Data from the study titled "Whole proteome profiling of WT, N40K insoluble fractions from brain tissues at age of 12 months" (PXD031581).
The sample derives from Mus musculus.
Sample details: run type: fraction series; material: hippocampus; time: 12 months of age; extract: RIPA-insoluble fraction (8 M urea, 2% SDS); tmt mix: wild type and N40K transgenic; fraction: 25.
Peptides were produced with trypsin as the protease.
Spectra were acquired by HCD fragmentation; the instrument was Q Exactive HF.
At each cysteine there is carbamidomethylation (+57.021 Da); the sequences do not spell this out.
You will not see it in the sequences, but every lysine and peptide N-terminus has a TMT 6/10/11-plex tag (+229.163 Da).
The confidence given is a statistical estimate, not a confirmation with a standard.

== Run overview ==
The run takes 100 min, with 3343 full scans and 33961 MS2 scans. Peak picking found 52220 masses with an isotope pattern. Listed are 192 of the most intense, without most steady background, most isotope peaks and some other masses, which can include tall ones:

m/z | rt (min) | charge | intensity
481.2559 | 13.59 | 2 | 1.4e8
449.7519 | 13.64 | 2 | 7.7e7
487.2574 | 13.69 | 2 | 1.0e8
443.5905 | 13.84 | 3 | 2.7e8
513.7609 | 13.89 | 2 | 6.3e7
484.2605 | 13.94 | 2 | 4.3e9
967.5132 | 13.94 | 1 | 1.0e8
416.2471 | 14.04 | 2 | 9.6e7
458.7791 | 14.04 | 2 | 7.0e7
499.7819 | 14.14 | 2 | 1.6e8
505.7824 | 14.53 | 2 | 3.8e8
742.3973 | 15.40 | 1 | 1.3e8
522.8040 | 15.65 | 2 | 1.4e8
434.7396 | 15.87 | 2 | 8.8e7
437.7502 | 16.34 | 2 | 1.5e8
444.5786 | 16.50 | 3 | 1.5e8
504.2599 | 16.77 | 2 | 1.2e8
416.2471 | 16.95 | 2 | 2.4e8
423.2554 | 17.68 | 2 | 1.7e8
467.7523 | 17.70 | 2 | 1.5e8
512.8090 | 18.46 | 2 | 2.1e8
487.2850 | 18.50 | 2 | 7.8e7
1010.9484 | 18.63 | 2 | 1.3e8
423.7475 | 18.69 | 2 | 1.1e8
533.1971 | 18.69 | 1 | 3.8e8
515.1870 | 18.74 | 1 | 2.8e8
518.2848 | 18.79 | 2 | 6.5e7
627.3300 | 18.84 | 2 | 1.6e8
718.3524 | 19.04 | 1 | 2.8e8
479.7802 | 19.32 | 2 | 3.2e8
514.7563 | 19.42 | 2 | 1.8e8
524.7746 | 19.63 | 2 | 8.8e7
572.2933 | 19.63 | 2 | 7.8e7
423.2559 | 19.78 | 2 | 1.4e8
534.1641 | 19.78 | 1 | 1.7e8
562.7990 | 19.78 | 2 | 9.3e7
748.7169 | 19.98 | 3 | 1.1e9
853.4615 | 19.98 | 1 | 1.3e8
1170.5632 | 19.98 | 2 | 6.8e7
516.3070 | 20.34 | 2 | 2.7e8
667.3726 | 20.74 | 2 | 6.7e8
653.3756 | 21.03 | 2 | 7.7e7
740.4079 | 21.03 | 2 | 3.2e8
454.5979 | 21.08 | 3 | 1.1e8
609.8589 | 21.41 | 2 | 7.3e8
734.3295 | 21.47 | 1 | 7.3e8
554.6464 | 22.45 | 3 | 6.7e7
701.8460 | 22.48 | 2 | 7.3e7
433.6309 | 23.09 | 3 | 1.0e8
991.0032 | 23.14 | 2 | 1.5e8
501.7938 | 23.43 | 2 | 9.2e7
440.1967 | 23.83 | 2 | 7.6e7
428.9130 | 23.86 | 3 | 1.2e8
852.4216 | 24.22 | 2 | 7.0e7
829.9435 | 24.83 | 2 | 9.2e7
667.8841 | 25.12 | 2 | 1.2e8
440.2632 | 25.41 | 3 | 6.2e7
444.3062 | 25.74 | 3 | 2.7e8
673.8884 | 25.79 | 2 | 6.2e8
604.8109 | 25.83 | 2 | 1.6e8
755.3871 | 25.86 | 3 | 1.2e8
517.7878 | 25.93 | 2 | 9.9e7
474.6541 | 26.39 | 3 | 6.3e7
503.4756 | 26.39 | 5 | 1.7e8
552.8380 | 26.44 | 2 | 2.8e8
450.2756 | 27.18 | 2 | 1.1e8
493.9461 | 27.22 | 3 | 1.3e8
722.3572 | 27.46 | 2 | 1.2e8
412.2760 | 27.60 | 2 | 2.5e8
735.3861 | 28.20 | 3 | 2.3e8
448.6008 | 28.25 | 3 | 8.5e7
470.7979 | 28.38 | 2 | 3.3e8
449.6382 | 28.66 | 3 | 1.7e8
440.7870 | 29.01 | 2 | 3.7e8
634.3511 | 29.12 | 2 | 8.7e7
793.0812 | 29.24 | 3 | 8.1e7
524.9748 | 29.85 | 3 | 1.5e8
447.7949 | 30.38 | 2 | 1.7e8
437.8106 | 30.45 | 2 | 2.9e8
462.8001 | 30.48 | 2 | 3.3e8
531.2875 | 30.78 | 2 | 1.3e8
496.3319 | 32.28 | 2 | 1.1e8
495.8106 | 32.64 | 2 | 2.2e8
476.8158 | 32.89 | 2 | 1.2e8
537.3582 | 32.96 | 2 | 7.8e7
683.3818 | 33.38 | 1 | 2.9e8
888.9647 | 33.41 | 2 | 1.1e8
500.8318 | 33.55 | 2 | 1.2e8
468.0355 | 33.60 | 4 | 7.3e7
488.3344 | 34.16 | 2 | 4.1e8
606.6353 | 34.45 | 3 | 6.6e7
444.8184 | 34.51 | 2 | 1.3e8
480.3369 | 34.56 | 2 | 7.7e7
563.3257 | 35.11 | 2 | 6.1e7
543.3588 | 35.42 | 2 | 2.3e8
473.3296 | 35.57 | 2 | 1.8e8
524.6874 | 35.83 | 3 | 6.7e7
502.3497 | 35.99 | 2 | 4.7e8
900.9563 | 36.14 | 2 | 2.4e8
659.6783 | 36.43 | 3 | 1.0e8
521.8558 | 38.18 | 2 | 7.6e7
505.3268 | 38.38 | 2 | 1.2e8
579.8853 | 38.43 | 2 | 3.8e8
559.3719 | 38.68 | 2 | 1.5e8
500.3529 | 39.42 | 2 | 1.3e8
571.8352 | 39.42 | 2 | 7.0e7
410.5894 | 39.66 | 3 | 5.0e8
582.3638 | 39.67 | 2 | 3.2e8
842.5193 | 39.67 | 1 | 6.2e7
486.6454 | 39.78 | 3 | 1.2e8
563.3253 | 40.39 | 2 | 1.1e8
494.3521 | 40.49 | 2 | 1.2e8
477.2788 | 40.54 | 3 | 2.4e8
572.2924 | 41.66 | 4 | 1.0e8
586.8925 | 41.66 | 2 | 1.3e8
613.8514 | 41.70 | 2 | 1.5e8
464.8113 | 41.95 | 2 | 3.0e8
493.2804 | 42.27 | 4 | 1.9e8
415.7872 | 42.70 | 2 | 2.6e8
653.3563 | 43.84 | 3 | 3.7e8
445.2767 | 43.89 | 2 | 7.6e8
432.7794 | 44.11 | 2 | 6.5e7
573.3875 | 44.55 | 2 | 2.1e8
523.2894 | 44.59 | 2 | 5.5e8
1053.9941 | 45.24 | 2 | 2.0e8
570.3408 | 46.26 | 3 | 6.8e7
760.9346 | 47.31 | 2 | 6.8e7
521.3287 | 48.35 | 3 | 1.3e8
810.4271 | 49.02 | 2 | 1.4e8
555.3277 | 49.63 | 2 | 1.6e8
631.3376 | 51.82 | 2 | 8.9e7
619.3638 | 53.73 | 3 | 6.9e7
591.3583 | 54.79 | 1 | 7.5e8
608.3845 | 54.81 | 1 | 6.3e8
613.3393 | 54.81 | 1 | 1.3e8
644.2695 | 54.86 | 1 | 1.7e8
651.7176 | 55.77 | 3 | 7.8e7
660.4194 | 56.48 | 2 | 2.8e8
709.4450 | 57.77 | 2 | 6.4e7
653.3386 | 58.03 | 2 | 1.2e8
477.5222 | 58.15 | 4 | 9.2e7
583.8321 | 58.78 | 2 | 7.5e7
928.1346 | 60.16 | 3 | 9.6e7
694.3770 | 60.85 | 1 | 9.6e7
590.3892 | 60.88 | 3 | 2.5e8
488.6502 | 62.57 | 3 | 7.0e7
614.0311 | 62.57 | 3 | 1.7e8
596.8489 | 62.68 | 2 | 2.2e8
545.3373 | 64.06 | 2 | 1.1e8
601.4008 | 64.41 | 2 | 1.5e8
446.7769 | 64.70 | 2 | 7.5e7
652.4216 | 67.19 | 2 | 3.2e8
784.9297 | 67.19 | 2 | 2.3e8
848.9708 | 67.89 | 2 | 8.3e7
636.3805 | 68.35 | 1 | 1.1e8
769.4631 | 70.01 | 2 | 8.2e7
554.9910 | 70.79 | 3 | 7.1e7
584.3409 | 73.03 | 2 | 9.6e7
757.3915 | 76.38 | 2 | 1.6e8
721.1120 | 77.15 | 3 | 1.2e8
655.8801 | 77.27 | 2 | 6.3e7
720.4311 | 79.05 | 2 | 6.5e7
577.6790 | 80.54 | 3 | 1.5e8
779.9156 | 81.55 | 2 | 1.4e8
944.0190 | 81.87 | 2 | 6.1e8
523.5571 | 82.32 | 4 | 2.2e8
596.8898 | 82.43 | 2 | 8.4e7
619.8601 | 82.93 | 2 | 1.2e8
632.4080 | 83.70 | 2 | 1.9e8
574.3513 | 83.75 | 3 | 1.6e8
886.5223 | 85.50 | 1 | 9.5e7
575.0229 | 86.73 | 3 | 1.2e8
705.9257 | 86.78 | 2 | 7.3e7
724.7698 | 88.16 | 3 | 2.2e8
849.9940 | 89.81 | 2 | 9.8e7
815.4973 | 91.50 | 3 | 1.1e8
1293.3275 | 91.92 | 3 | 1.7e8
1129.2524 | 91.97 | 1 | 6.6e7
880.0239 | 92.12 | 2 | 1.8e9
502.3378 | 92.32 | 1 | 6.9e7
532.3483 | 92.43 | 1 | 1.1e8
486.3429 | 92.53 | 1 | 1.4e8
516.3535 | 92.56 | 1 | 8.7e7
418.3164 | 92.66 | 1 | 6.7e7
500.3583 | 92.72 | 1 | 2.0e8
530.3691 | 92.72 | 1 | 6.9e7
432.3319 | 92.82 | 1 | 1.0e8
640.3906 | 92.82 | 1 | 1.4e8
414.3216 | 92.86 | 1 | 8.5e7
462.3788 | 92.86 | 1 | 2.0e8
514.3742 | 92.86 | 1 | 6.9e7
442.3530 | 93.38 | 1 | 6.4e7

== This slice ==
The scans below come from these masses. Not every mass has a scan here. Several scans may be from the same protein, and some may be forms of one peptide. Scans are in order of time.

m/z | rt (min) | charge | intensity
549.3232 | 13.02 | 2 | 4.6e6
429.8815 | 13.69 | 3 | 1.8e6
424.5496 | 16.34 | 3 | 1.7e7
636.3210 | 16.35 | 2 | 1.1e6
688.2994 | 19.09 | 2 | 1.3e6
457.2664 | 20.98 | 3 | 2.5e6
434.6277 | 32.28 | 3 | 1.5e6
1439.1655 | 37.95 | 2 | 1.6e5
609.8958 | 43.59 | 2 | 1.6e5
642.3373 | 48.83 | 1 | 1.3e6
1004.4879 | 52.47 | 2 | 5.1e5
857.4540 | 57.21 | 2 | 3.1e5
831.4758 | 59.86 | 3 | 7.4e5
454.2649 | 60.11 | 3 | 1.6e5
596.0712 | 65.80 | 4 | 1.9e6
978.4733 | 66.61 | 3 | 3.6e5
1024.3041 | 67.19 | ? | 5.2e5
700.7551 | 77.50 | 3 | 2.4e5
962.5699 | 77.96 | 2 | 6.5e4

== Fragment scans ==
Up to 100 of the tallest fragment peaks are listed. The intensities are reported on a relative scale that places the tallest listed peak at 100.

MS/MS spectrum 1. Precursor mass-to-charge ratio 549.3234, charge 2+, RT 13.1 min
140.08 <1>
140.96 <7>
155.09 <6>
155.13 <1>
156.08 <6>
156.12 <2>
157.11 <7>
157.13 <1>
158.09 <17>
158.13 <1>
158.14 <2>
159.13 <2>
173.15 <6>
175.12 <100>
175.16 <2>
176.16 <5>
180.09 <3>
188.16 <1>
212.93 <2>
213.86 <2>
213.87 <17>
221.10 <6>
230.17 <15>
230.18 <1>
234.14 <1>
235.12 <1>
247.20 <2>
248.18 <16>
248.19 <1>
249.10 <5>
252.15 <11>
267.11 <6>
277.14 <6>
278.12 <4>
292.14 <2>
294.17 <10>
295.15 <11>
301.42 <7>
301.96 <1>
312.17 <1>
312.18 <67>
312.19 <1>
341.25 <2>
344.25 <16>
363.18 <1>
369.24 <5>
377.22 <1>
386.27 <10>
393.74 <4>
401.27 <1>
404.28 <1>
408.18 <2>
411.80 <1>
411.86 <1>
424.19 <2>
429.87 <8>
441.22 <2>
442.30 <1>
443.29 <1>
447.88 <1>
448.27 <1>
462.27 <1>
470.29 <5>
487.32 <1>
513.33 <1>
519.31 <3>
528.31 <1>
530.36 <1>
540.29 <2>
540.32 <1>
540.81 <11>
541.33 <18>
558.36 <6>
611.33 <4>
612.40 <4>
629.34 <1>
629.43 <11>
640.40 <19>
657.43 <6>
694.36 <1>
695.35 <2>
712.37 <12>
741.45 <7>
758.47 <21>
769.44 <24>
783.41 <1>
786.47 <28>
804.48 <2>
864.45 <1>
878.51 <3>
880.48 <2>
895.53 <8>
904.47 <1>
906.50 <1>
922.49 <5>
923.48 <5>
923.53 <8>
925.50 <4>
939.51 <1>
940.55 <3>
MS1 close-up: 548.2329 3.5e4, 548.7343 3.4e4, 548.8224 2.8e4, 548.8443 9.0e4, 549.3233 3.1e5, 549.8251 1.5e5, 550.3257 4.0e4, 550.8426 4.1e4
Peptide call: RTAVEHR - 0.99
Peaks accounted for: 175.12 = y1, 312.18 = y2, 441.22 = y3, 540.29 = y4, 611.33 = y5, 712.37 = y6, 386.27 = b1, 487.32 = b2, 558.36 = b3, 657.43 = b4, 786.47 = b5, 393.74 = b5(2+), 923.53 = b6, 462.27 = b6(2+), 157.11 = y1-H2O, 158.09 = y1-NH3, 294.17 = y2-H2O, 295.15 = y2-NH3, 424.19 = y3-NH3, 694.36 = y6-H2O, 695.35 = y6-NH3, 470.29 = b2-NH3, 541.33 = b3-NH3, 640.40 = b4-NH3, 769.44 = b5-NH3, 906.50 = b6-NH3, 530.36 = a3, 629.43 = a4, 758.47 = a5, 895.53 = a6, 540.32 = prec-H2O(2+), 540.81 = prec-NH3(2+), 249.10 = internal-EH-H2O, 267.11 = internal-EH, 230.17 = tag ion

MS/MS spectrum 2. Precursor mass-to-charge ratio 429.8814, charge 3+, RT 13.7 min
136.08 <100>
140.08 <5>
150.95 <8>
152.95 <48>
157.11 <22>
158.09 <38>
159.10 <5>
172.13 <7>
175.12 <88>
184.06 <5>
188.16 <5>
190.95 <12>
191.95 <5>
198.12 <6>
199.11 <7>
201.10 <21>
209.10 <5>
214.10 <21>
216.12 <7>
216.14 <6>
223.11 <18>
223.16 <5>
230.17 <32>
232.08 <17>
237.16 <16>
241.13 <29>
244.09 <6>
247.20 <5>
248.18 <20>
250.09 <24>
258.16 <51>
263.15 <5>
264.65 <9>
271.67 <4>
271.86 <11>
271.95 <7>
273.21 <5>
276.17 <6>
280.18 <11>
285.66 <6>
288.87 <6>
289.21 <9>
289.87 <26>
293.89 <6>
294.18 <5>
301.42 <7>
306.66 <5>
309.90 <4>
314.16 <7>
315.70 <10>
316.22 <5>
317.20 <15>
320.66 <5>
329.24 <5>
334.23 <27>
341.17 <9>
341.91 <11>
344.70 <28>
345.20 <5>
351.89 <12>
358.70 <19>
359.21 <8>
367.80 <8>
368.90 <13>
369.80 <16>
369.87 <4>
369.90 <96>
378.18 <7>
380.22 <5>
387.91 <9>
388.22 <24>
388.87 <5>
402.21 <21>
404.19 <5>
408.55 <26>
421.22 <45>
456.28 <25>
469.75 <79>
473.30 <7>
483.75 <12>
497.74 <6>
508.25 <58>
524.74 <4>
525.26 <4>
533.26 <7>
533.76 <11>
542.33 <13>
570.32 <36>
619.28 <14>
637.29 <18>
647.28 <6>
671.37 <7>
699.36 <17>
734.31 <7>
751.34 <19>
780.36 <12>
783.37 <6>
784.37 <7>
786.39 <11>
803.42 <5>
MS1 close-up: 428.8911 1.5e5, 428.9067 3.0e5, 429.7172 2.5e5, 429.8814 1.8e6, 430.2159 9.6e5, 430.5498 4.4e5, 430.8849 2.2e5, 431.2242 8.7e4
Peptide call: SRNESYM[+15.9949]R - 0.99
Peaks accounted for: 175.12 = y1, 317.20 = b1, 473.30 = b2, 237.16 = b2(2+), 294.18 = b3(2+), 358.70 = b4(2+), 803.42 = b5, 402.21 = b5(2+), 483.75 = b6(2+), 157.11 = y1-H2O, 158.09 = y1-NH3, 258.16 = y2-CH4SO, 421.22 = y3-CH4SO, 508.25 = y4-CH4SO, 637.29 = y5-CH4SO, 751.34 = y6-CH4SO, 456.28 = b2-NH3, 570.32 = b3-NH3, 285.66 = b3-NH3(2+), 699.36 = b4-NH3, 786.39 = b5-NH3, 289.21 = a1, 408.55 = prec-CH4SO(3+), 136.08 = immonium Y, 230.17 = tag ion

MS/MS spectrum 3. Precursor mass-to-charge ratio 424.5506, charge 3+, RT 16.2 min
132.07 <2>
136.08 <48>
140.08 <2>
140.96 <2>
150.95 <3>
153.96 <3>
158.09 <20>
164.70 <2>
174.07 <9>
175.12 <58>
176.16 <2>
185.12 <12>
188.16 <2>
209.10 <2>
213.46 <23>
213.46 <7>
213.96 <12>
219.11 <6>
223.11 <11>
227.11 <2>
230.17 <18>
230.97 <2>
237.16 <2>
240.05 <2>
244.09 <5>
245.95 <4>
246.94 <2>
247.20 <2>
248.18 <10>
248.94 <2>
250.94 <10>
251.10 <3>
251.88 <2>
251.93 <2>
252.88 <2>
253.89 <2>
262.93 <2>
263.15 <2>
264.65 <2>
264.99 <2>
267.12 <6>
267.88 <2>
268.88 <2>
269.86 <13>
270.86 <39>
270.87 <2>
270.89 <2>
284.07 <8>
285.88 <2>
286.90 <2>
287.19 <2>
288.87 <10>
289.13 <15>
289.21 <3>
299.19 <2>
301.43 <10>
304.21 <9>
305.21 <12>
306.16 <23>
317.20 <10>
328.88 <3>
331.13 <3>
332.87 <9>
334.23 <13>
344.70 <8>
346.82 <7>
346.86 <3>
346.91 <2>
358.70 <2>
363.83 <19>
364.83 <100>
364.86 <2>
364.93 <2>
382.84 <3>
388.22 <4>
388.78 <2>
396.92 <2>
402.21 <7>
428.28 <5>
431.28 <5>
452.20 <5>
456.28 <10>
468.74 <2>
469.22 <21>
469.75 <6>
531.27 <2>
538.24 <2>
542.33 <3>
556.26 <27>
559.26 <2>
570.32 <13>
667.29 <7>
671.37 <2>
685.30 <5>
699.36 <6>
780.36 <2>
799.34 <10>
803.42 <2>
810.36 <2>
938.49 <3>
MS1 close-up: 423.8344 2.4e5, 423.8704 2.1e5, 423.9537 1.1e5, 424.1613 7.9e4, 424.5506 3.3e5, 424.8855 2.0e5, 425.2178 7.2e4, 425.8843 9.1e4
Relative to scan 2, the neutral mass is about 15.99 Da lighter. Recurring here: scan 2's b1, b2(2+), b4(2+), b5, b5(2+) and y1.
Peptide call: SRNESYMR - 0.99
Peaks accounted for: 175.12 = y1, 306.16 = y2, 469.22 = y3, 556.26 = y4, 685.30 = y5, 799.34 = y6, 267.12 = y6(3+), 317.20 = b1, 237.16 = b2(2+), 358.70 = b4(2+), 803.42 = b5, 402.21 = b5(2+), 158.09 = y1-NH3, 289.13 = y2-NH3, 452.20 = y3-NH3, 538.24 = y4-H2O, 667.29 = y5-H2O, 456.28 = b2-NH3, 570.32 = b3-NH3, 699.36 = b4-NH3, 289.21 = a1, 331.13 = internal-NES, 136.08 = immonium Y, 230.17 = tag ion

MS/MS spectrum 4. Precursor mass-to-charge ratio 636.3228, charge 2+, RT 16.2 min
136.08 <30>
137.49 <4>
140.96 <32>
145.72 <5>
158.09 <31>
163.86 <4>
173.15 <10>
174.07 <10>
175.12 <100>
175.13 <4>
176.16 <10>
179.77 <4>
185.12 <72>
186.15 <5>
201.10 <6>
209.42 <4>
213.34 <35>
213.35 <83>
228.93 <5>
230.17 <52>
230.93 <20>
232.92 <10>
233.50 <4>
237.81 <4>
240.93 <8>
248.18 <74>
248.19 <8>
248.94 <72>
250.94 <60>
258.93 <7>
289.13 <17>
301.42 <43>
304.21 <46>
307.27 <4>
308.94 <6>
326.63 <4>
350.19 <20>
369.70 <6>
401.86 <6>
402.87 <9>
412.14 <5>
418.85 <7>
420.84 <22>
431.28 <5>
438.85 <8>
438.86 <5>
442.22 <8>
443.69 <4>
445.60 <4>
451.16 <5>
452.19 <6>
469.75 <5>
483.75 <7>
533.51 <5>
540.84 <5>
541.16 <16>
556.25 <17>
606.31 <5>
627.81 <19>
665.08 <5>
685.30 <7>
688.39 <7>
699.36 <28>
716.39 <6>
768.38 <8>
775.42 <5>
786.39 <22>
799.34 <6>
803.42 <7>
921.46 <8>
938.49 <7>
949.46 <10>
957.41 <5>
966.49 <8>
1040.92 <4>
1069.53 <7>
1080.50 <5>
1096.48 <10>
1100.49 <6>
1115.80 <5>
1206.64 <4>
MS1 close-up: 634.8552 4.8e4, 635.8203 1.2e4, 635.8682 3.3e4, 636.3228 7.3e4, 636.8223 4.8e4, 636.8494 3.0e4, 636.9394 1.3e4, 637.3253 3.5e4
The same neutral mass as scan 3, at another charge and at about the same time. Shared peaks include that scan's b5, y1, y4, y5 and y6.
Peptide call: SRNESYMR - 0.99
Peaks accounted for: 175.12 = y1, 556.25 = y4, 685.30 = y5, 799.34 = y6, 716.39 = b4, 803.42 = b5, 966.49 = b6, 483.75 = b6(2+), 158.09 = y1-NH3, 289.13 = y2-NH3, 452.19 = y3-NH3, 699.36 = b4-NH3, 786.39 = b5-NH3, 949.46 = b6-NH3, 1080.50 = b7-NH3, 688.39 = a4, 775.42 = a5, 938.49 = a6, 627.81 = prec-NH3(2+), 136.08 = immonium Y, 230.17 = tag ion

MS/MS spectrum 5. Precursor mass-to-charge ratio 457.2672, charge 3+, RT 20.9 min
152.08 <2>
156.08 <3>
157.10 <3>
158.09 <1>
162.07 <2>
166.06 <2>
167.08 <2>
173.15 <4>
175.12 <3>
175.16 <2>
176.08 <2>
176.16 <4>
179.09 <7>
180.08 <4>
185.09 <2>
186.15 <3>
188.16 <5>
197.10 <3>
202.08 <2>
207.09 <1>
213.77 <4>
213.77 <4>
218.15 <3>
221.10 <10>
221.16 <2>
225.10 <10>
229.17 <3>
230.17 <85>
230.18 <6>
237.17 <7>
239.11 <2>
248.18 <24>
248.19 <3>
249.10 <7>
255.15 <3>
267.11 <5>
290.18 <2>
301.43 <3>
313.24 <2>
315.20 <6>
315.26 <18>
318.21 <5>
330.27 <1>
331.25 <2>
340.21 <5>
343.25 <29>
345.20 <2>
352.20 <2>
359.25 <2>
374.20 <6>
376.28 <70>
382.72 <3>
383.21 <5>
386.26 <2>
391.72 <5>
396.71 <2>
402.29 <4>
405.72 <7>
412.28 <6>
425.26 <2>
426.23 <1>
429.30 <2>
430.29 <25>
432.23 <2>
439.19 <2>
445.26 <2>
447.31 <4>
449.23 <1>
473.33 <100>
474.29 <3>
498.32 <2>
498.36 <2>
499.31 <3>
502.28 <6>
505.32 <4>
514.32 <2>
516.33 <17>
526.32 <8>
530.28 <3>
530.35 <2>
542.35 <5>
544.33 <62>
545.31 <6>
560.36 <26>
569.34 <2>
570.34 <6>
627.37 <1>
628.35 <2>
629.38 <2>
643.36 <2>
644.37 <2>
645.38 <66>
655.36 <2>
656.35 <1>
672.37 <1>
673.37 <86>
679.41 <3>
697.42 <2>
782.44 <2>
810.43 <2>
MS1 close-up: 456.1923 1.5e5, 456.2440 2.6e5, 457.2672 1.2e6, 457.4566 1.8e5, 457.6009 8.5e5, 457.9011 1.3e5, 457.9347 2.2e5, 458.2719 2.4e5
Peptide call: ISNEHSPK - 0.99
Peaks accounted for: 376.28 = y1, 473.33 = y2, 237.17 = y2(2+), 560.36 = y3, 697.42 = y4, 343.25 = b1, 430.29 = b2, 544.33 = b3, 673.37 = b4, 810.43 = b5, 405.72 = b5(2+), 449.23 = b6(2+), 359.25 = y1-NH3, 542.35 = y3-H2O, 679.41 = y4-H2O, 340.21 = y4-H2O(2+), 412.28 = b2-H2O, 526.32 = b3-H2O, 655.36 = b4-H2O, 656.35 = b4-NH3, 396.71 = b5-H2O(2+), 315.26 = a1, 402.29 = a2, 516.33 = a3, 645.38 = a4, 782.44 = a5, 157.10 = internal-SP-CO, 167.08 = internal-SP-H2O, 185.09 = internal-SP, 197.10 = internal-HS-CO, 202.08 = internal-SN, 207.09 = internal-HS-H2O, 225.10 = internal-HS, 239.11 = internal-EH-CO, 249.10 = internal-EH-H2O, 267.11 = internal-EH, 230.17 = tag ion

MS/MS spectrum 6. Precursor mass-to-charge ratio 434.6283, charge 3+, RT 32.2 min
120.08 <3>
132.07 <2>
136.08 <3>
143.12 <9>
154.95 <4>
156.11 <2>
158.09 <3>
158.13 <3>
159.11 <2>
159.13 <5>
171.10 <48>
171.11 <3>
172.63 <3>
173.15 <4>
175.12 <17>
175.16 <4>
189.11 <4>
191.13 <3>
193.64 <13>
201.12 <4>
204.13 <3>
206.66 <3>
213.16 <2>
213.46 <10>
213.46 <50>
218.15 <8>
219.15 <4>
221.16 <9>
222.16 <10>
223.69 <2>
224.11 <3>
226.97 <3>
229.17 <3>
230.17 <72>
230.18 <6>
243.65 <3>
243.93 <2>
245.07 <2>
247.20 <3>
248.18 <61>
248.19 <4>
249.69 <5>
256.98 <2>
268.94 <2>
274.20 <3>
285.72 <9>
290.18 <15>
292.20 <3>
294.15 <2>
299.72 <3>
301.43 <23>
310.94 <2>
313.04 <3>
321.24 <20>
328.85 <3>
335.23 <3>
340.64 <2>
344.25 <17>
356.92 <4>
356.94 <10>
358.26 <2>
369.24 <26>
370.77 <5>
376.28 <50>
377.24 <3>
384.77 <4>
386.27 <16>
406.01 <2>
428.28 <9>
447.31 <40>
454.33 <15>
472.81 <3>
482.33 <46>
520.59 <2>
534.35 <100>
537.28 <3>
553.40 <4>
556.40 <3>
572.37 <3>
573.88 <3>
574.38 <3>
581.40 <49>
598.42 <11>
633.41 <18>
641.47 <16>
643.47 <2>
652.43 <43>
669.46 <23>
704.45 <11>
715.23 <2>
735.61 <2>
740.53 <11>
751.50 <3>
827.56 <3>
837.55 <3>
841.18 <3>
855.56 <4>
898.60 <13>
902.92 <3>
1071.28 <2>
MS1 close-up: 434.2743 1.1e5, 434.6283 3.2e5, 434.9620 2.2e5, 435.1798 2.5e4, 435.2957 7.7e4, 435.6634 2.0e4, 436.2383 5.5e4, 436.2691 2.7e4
Peptide call: RIVAVSAK - 0.99
Peaks accounted for: 376.28 = y1, 447.31 = y2, 534.35 = y3, 633.41 = y4, 704.45 = y5, 386.27 = b1, 193.64 = b1(2+), 598.42 = b3, 299.72 = b3(2+), 669.46 = b4, 335.23 = b4(2+), 384.77 = b5(2+), 855.56 = b6, 428.28 = b6(2+), 358.26 = y1-H2O, 482.33 = b2-NH3, 581.40 = b3-NH3, 652.43 = b4-NH3, 751.50 = b5-NH3, 837.55 = b6-H2O, 641.47 = a4, 827.56 = a6, 143.12 = internal-VA-CO, 171.11 = internal-VA, 213.16 = internal-IV, 230.17 = tag ion

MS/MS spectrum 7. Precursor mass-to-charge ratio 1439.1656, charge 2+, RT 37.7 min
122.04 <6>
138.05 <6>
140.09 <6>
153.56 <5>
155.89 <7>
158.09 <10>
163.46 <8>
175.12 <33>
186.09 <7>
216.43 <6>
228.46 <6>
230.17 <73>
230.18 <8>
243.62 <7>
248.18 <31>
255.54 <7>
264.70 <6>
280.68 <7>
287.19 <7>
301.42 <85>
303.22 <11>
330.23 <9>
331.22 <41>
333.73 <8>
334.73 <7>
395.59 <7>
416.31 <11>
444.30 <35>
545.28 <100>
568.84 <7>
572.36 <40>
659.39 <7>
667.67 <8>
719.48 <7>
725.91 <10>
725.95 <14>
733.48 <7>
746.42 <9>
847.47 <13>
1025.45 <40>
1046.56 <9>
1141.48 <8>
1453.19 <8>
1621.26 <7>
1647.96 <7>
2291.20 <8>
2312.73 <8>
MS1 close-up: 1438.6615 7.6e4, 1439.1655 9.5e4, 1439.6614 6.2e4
Peptide call: TIQSSTAQSSTESAQDAYMDGQGQR isolated at M+1 - 0.90
Peaks accounted for: 175.12 = y1, 545.28 = y5, 1025.45 = y9, 331.22 = b1, 444.30 = b2, 572.36 = b3, 659.39 = b4, 746.42 = b5, 847.47 = b6, 1046.56 = b8, 158.09 = y1-NH3, 303.22 = a1, 416.31 = a2, 186.09 = internal-GQ, 230.17 = tag ion

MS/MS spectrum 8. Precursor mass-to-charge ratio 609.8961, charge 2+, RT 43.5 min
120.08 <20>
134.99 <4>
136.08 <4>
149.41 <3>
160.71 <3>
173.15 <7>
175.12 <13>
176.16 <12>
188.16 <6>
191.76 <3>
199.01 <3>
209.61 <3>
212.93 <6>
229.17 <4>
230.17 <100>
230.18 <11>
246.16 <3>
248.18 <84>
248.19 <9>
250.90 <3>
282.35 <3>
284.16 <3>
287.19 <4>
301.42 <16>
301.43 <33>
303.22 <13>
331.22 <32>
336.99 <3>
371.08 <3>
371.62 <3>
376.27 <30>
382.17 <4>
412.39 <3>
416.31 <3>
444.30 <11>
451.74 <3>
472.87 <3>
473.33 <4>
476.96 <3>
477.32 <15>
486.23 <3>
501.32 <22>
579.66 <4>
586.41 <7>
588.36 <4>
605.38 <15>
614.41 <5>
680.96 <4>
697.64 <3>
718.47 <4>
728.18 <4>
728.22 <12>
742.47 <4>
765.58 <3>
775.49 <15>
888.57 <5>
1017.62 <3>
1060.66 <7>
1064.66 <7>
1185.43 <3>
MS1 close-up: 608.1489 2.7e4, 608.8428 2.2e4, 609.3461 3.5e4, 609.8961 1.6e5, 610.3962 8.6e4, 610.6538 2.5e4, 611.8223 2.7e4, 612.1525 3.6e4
Peptide call: TLGLQTK - 0.99
Peaks accounted for: 376.27 = y1, 477.32 = y2, 605.38 = y3, 718.47 = y4, 775.49 = y5, 888.57 = y6, 331.22 = b1, 444.30 = b2, 501.32 = b3, 614.41 = b4, 742.47 = b5, 588.36 = y3-NH3, 303.22 = a1, 416.31 = a2, 473.33 = a3, 586.41 = a4, 230.17 = tag ion

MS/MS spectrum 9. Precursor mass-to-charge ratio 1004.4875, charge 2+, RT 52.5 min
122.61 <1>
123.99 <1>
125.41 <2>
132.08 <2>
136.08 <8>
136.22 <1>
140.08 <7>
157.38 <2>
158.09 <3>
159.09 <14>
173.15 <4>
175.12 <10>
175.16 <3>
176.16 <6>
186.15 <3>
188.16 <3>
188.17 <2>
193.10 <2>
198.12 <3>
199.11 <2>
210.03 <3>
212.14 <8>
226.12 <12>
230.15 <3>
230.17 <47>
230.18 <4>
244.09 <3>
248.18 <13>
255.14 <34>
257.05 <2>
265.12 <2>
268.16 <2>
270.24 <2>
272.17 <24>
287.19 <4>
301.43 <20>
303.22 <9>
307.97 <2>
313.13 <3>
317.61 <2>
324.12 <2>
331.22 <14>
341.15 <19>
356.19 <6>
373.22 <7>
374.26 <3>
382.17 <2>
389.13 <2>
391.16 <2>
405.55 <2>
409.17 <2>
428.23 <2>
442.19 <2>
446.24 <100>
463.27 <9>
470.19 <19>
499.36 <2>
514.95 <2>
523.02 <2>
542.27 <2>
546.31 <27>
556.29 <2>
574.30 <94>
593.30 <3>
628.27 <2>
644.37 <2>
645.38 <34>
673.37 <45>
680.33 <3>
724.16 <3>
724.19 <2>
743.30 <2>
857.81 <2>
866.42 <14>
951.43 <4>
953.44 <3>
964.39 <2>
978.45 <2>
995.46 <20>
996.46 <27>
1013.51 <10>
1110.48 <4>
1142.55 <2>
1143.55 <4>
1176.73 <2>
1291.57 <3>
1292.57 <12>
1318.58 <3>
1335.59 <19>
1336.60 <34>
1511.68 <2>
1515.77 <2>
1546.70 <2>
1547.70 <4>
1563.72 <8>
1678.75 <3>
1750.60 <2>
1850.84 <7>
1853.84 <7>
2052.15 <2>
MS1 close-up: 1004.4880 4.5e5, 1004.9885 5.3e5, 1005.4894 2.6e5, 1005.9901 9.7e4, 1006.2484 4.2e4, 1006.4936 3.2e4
Peptide call: TDQVPQDEWSGYTPR - 0.99
Peaks accounted for: 175.12 = y1, 272.17 = y2, 373.22 = y3, 593.30 = y5, 680.33 = y6, 866.42 = y7, 995.46 = y8, 1110.48 = y9, 1335.59 = y11, 331.22 = b1, 446.24 = b2, 574.30 = b3, 673.37 = b4, 1013.51 = b7, 1142.55 = b8, 158.09 = y1-NH3, 255.14 = y2-NH3, 356.19 = y3-NH3, 428.23 = b2-H2O, 556.29 = b3-H2O, 303.22 = a1, 546.31 = a3, 645.38 = a4, 198.12 = internal-PQ-CO, 199.11 = internal-TP, 226.12 = internal-PQ, 244.09 = internal-DQ, 265.12 = internal-YT, 341.15 = internal-PQD, 409.17 = internal-SGYT, 470.19 = internal-PQDE, 743.30 = internal-PQDEWS, 136.08 = immonium Y, 159.09 = immonium W, 230.17 = tag ion

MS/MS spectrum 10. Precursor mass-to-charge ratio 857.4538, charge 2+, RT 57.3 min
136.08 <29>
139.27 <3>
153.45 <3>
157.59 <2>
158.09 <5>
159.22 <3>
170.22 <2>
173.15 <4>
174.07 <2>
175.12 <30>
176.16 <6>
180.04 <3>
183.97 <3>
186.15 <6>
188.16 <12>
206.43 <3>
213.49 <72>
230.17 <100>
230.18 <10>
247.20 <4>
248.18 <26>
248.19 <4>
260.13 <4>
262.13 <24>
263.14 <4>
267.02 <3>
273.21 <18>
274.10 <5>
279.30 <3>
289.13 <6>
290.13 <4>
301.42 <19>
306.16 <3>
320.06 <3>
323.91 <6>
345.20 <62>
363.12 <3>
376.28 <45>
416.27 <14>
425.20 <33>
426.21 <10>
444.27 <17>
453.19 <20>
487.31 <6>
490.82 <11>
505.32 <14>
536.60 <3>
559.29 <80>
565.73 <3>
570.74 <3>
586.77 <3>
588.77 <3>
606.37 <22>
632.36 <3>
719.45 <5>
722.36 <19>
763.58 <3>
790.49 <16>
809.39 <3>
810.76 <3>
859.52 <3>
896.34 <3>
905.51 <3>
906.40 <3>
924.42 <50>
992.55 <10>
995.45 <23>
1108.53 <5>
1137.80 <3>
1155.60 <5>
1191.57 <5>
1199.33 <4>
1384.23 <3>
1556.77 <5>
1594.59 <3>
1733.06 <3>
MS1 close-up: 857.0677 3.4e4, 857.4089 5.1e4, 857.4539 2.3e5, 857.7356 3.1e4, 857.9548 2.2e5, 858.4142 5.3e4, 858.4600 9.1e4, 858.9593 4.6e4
Peptide call: DVDYSDALTEK - 0.99
Peaks accounted for: 376.28 = y1, 505.32 = y2, 606.37 = y3, 719.45 = y4, 790.49 = y5, 905.51 = y6, 992.55 = y7, 1155.60 = y8, 345.20 = b1, 444.27 = b2, 559.29 = b3, 722.36 = b4, 809.39 = b5, 924.42 = b6, 995.45 = b7, 1108.53 = b8, 487.31 = y2-H2O, 906.40 = b6-H2O, 1191.57 = b9-H2O, 416.27 = a2, 274.10 = internal-SDA, 136.08 = immonium Y, 230.17 = tag ion

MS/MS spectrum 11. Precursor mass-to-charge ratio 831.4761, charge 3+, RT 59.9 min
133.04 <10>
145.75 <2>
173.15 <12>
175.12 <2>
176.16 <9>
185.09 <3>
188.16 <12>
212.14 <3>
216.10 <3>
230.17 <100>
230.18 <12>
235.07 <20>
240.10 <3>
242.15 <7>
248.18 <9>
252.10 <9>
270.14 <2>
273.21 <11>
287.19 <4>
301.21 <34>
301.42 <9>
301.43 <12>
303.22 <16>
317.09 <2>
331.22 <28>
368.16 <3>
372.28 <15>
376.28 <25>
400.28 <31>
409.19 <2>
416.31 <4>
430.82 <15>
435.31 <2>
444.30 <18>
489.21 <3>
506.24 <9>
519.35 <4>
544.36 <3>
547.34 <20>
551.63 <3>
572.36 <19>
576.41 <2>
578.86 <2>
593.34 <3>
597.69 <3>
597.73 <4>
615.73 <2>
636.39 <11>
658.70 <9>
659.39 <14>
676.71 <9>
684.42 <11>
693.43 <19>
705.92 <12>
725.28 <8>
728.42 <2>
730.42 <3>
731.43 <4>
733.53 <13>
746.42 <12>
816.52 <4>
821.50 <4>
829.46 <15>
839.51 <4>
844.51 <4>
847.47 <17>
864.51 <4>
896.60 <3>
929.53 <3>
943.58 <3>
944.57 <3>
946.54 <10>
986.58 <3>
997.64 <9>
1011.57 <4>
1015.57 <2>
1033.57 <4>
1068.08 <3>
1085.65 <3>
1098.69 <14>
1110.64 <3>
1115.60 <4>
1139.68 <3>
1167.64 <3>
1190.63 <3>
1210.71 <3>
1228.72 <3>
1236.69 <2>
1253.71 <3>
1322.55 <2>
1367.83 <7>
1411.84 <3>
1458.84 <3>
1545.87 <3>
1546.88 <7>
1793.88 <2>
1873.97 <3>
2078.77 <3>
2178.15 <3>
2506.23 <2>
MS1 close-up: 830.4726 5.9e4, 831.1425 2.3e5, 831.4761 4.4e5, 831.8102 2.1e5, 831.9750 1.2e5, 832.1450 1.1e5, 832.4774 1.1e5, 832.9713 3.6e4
Peptide call: TIQSSTVSSCITTYKK isolated at M+1 - 0.99
Peaks accounted for: 376.28 = y1, 733.53 = y2, 896.60 = y3, 997.64 = y4, 1098.69 = y5, 1458.84 = y8, 1545.87 = y9, 331.22 = b1, 444.30 = b2, 572.36 = b3, 659.39 = b4, 746.42 = b5, 847.47 = b6, 946.54 = b7, 1033.57 = b8, 728.42 = b5-H2O, 829.46 = b6-H2O, 1015.57 = b8-H2O, 303.22 = a1, 416.31 = a2, 544.36 = a3, 133.04 = immonium C(cam), 230.17 = tag ion, 1546.88 = y9 M+1

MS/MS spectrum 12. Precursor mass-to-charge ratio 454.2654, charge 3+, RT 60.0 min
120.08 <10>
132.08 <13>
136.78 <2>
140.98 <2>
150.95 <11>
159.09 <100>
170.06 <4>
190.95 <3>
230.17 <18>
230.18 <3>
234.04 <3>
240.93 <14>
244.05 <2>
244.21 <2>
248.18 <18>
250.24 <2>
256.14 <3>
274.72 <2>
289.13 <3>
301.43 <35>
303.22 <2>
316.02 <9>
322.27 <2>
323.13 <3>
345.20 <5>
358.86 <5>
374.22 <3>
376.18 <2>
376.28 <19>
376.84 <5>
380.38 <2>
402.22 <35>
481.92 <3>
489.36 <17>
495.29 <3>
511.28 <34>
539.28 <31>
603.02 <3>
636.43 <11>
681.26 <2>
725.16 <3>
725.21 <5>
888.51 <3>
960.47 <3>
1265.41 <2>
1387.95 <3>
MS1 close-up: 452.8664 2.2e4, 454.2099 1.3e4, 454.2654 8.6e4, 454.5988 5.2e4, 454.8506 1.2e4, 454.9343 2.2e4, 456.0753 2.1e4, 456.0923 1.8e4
Peptide call: DGHWFLK - 0.98
Peaks accounted for: 376.28 = y1, 489.36 = y2, 636.43 = y3, 345.20 = b1, 402.22 = b2, 539.28 = b3, 374.22 = a2, 511.28 = a3, 120.08 = immonium F, 159.09 = immonium W, 230.17 = tag ion

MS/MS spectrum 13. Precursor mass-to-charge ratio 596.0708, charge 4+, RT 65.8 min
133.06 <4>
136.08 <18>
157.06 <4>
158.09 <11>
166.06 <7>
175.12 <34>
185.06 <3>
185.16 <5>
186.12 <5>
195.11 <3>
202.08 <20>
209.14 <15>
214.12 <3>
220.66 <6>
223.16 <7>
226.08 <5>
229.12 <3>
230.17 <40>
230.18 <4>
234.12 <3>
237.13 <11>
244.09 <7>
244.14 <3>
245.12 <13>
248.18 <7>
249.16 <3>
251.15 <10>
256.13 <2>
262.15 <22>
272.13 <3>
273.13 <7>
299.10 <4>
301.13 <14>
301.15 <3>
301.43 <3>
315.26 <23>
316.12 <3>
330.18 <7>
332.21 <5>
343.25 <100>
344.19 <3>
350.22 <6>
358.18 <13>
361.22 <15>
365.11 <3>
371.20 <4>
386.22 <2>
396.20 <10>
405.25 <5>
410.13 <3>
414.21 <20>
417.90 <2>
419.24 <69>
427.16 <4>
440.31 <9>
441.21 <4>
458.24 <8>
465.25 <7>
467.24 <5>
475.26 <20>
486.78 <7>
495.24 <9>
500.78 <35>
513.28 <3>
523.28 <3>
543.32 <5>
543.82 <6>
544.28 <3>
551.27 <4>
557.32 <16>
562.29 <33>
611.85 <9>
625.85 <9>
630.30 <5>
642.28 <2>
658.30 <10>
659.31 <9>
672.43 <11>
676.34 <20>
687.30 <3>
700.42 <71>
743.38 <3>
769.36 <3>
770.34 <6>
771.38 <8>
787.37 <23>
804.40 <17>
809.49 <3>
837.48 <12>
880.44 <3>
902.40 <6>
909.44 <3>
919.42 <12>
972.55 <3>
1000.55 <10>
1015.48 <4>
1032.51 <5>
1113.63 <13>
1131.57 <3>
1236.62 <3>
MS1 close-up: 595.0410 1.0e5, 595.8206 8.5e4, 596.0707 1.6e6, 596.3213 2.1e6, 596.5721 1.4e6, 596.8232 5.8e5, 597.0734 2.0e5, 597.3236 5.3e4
Peptide call: IPPYHYIHVLDQNSNVSR - 0.99
Peaks accounted for: 175.12 = y1, 262.15 = y2, 361.22 = y3, 475.26 = y4, 562.29 = y5, 676.34 = y6, 804.40 = y7, 919.42 = y8, 1032.51 = y9, 1131.57 = y10, 343.25 = b1, 440.31 = b2, 700.42 = b4, 837.48 = b5, 419.24 = b5(2+), 1000.55 = b6, 500.78 = b6(2+), 1113.63 = b7, 557.32 = b7(2+), 625.85 = b8(2+), 158.09 = y1-NH3, 244.14 = y2-H2O, 245.12 = y2-NH3, 344.19 = y3-NH3, 458.24 = y4-NH3, 544.28 = y5-H2O, 273.13 = y5-NH3(2+), 659.31 = y6-NH3, 787.37 = y7-NH3, 902.40 = y8-NH3, 1015.48 = y9-NH3, 315.26 = a1, 672.43 = a4, 809.49 = a5, 972.55 = a6, 186.12 = internal-NV-CO, 195.11 = internal-PP, 202.08 = internal-NS, 209.14 = internal-HV-CO, 214.12 = internal-NV, 223.16 = internal-IH-CO, 229.12 = internal-LD, 237.13 = internal-HV, 244.09 = internal-DQ, 251.15 = internal-IH, 301.13 = internal-YH, 301.15 = internal-SNV, 316.12 = internal-NSN, 350.22 = internal-IHV, 358.18 = internal-PPY, 414.21 = internal-HYI, 465.25 = internal-HVLD, 495.24 = internal-PPYH, 513.28 = internal-YIHV, 551.27 = internal-HYIH, 658.30 = internal-PPYHY, 771.38 = internal-PPYHYI, 136.08 = immonium Y, 230.17 = tag ion

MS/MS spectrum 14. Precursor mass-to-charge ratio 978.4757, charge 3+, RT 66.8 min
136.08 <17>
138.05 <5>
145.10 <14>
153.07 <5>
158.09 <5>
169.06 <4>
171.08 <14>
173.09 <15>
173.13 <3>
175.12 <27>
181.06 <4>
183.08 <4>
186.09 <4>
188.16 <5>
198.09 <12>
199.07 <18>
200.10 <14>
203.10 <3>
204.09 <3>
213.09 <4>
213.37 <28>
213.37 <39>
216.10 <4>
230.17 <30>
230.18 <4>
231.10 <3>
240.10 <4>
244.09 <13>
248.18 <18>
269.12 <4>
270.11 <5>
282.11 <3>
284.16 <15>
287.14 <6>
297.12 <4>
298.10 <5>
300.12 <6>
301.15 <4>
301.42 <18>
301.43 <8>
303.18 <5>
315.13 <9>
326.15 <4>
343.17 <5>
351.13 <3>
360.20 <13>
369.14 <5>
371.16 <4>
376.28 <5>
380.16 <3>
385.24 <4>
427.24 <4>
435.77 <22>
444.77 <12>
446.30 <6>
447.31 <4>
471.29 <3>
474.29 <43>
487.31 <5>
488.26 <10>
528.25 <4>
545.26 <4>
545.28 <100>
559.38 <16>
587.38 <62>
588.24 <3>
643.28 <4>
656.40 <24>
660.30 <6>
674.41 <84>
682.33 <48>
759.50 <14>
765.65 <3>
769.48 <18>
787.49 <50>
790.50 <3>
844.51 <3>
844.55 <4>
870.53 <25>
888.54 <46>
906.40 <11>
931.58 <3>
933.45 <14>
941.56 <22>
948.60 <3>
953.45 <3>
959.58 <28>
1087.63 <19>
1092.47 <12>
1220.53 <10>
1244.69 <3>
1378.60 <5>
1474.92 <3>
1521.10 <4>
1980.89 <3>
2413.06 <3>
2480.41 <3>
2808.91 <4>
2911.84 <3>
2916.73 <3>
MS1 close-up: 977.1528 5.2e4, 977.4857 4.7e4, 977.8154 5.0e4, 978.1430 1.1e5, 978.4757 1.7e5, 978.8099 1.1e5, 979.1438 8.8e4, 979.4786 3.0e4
Peptide call: PFISITAQSSTESAQDAYM[+15.9949]DGQGQR - 0.90
Peaks accounted for: 175.12 = y1, 303.18 = y2, 360.20 = y3, 488.26 = y4, 545.28 = y5, 660.30 = y6, 474.29 = b2, 587.38 = b3, 674.41 = b4, 787.49 = b5, 888.54 = b6, 959.58 = b7, 1087.63 = b8, 158.09 = y1-NH3, 343.17 = y3-NH3, 528.25 = y5-NH3, 643.28 = y6-NH3, 906.40 = y8-CH4SO, 1092.47 = y10-CH4SO, 1220.53 = y11-CH4SO, 1378.60 = y13-CH4SO, 656.40 = b4-H2O, 769.48 = b5-H2O, 870.53 = b6-H2O, 941.56 = b7-H2O, 446.30 = a2, 559.38 = a3, 759.50 = a5, 931.58 = a7, 145.10 = internal-TA-CO, 173.09 = internal-TA, 186.09 = internal-GQ, 198.09 = internal-QS-H2O, 200.10 = internal-AQ, 203.10 = internal-TE-CO, 213.09 = internal-TE-H2O, 216.10 = internal-QS, 231.10 = internal-TE, 244.09 = internal-QD, 269.12 = internal-AQS-H2O, 287.14 = internal-AQS, 301.15 = internal-TAQ, 315.13 = internal-AQD, 136.08 = immonium Y, 230.17 = tag ion

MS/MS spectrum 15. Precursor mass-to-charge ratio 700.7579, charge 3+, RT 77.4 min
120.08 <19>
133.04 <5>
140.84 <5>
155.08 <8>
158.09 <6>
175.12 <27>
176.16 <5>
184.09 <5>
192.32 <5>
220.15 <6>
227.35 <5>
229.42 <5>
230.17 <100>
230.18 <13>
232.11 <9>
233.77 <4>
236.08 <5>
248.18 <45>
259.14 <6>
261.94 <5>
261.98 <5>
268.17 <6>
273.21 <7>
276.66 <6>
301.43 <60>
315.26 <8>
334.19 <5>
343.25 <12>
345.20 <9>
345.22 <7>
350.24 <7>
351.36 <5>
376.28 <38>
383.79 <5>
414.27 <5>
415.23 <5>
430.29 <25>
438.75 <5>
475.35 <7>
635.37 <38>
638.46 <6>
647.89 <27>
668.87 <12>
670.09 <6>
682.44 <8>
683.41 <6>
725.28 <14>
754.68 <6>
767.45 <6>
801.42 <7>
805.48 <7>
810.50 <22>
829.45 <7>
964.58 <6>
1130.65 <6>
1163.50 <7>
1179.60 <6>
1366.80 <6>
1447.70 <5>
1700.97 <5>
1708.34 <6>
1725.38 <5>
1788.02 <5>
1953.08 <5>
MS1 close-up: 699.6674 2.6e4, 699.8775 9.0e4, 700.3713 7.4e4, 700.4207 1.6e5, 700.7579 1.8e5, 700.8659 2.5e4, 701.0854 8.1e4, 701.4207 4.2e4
Peptide call: LSLRQPGLAEAVCVK isolated at M+1 - 0.99
Peaks accounted for: 376.28 = y1, 475.35 = y2, 635.37 = y3, 805.48 = y5, 343.25 = b1, 430.29 = b2, 350.24 = b4(2+), 414.27 = b5(2+), 647.89 = b10(2+), 683.41 = b11(2+), 682.44 = b4-NH3, 810.50 = b5-NH3, 964.58 = b7-NH3, 315.26 = a1, 268.17 = internal-PGL, 133.04 = immonium C(cam), 230.17 = tag ion

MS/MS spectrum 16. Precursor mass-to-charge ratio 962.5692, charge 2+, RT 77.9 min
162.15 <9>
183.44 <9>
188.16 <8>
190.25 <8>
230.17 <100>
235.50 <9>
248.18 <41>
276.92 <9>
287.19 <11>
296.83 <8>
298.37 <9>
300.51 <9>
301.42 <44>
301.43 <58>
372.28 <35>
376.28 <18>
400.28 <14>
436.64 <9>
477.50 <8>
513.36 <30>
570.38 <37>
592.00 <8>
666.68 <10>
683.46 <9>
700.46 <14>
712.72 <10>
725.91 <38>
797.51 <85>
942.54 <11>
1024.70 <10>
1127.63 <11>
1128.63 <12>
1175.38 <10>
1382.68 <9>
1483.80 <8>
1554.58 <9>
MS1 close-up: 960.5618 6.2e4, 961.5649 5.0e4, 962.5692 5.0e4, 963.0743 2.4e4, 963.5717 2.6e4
Peptide call: GLLGLGSDGQPPVQK - 0.99
Peaks accounted for: 376.28 = y1, 700.46 = y4, 797.51 = y5, 287.19 = b1, 400.28 = b2, 513.36 = b3, 570.38 = b4, 683.46 = b5, 942.54 = b8, 1127.63 = b10, 372.28 = a2, 230.17 = tag ion, 1128.63 = b10 M+1

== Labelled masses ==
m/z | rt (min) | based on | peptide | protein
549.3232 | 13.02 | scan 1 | RTAVEHR | Dlgap1
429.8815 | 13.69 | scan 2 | SRNESYM[+15.9949]R | Dlgap1
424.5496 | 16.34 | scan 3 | SRNESYMR | Dlgap1
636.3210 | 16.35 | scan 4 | SRNESYMR | Dlgap1
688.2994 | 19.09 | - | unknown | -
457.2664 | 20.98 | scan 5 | ISNEHSPK | Dlgap1
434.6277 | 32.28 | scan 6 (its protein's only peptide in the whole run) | RIVAVSAK | Cdk5r1 (rests on one peptide)
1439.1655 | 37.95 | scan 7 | TIQSSTAQSSTESAQDAYMDGQGQR isolated at M+1 | a variant or close relative of Dlgap1
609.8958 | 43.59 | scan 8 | TLGLQTK | Nup107
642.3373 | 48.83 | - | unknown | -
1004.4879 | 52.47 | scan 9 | TDQVPQDEWSGYTPR | a variant or close relative of Dlgap1
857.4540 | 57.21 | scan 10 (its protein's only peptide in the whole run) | DVDYSDALTEK | Smarca2 (rests on one peptide)
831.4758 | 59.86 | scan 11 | TIQSSTVSSCITTYKK isolated at M+1 | a variant or close relative of Dlgap1
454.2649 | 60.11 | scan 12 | DGHWFLK | Dlgap1
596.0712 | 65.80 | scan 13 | IPPYHYIHVLDQNSNVSR | Mvp
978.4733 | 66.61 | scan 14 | PFISITAQSSTESAQDAYM[+15.9949]DGQGQR | Dlgap1
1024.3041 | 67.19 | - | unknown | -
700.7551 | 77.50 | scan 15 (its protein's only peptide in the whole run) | LSLRQPGLAEAVCVK isolated at M+1 | Ripor1 (rests on one peptide)
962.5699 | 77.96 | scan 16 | GLLGLGSDGQPPVQK | Mvp

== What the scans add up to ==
- Scans 1, 2, 3, 4, 5, 7, 9, 11, 12 and 14: 8 peptides of Disks large-associated protein 1 (Dlgap1, Q9D415) or of its close relatives.
- Scans 13 and 16: 2 peptides of Major vault protein (Mvp, Q9EQK5). These scans cover residues 10-27 and 847-861 of its 861 residues.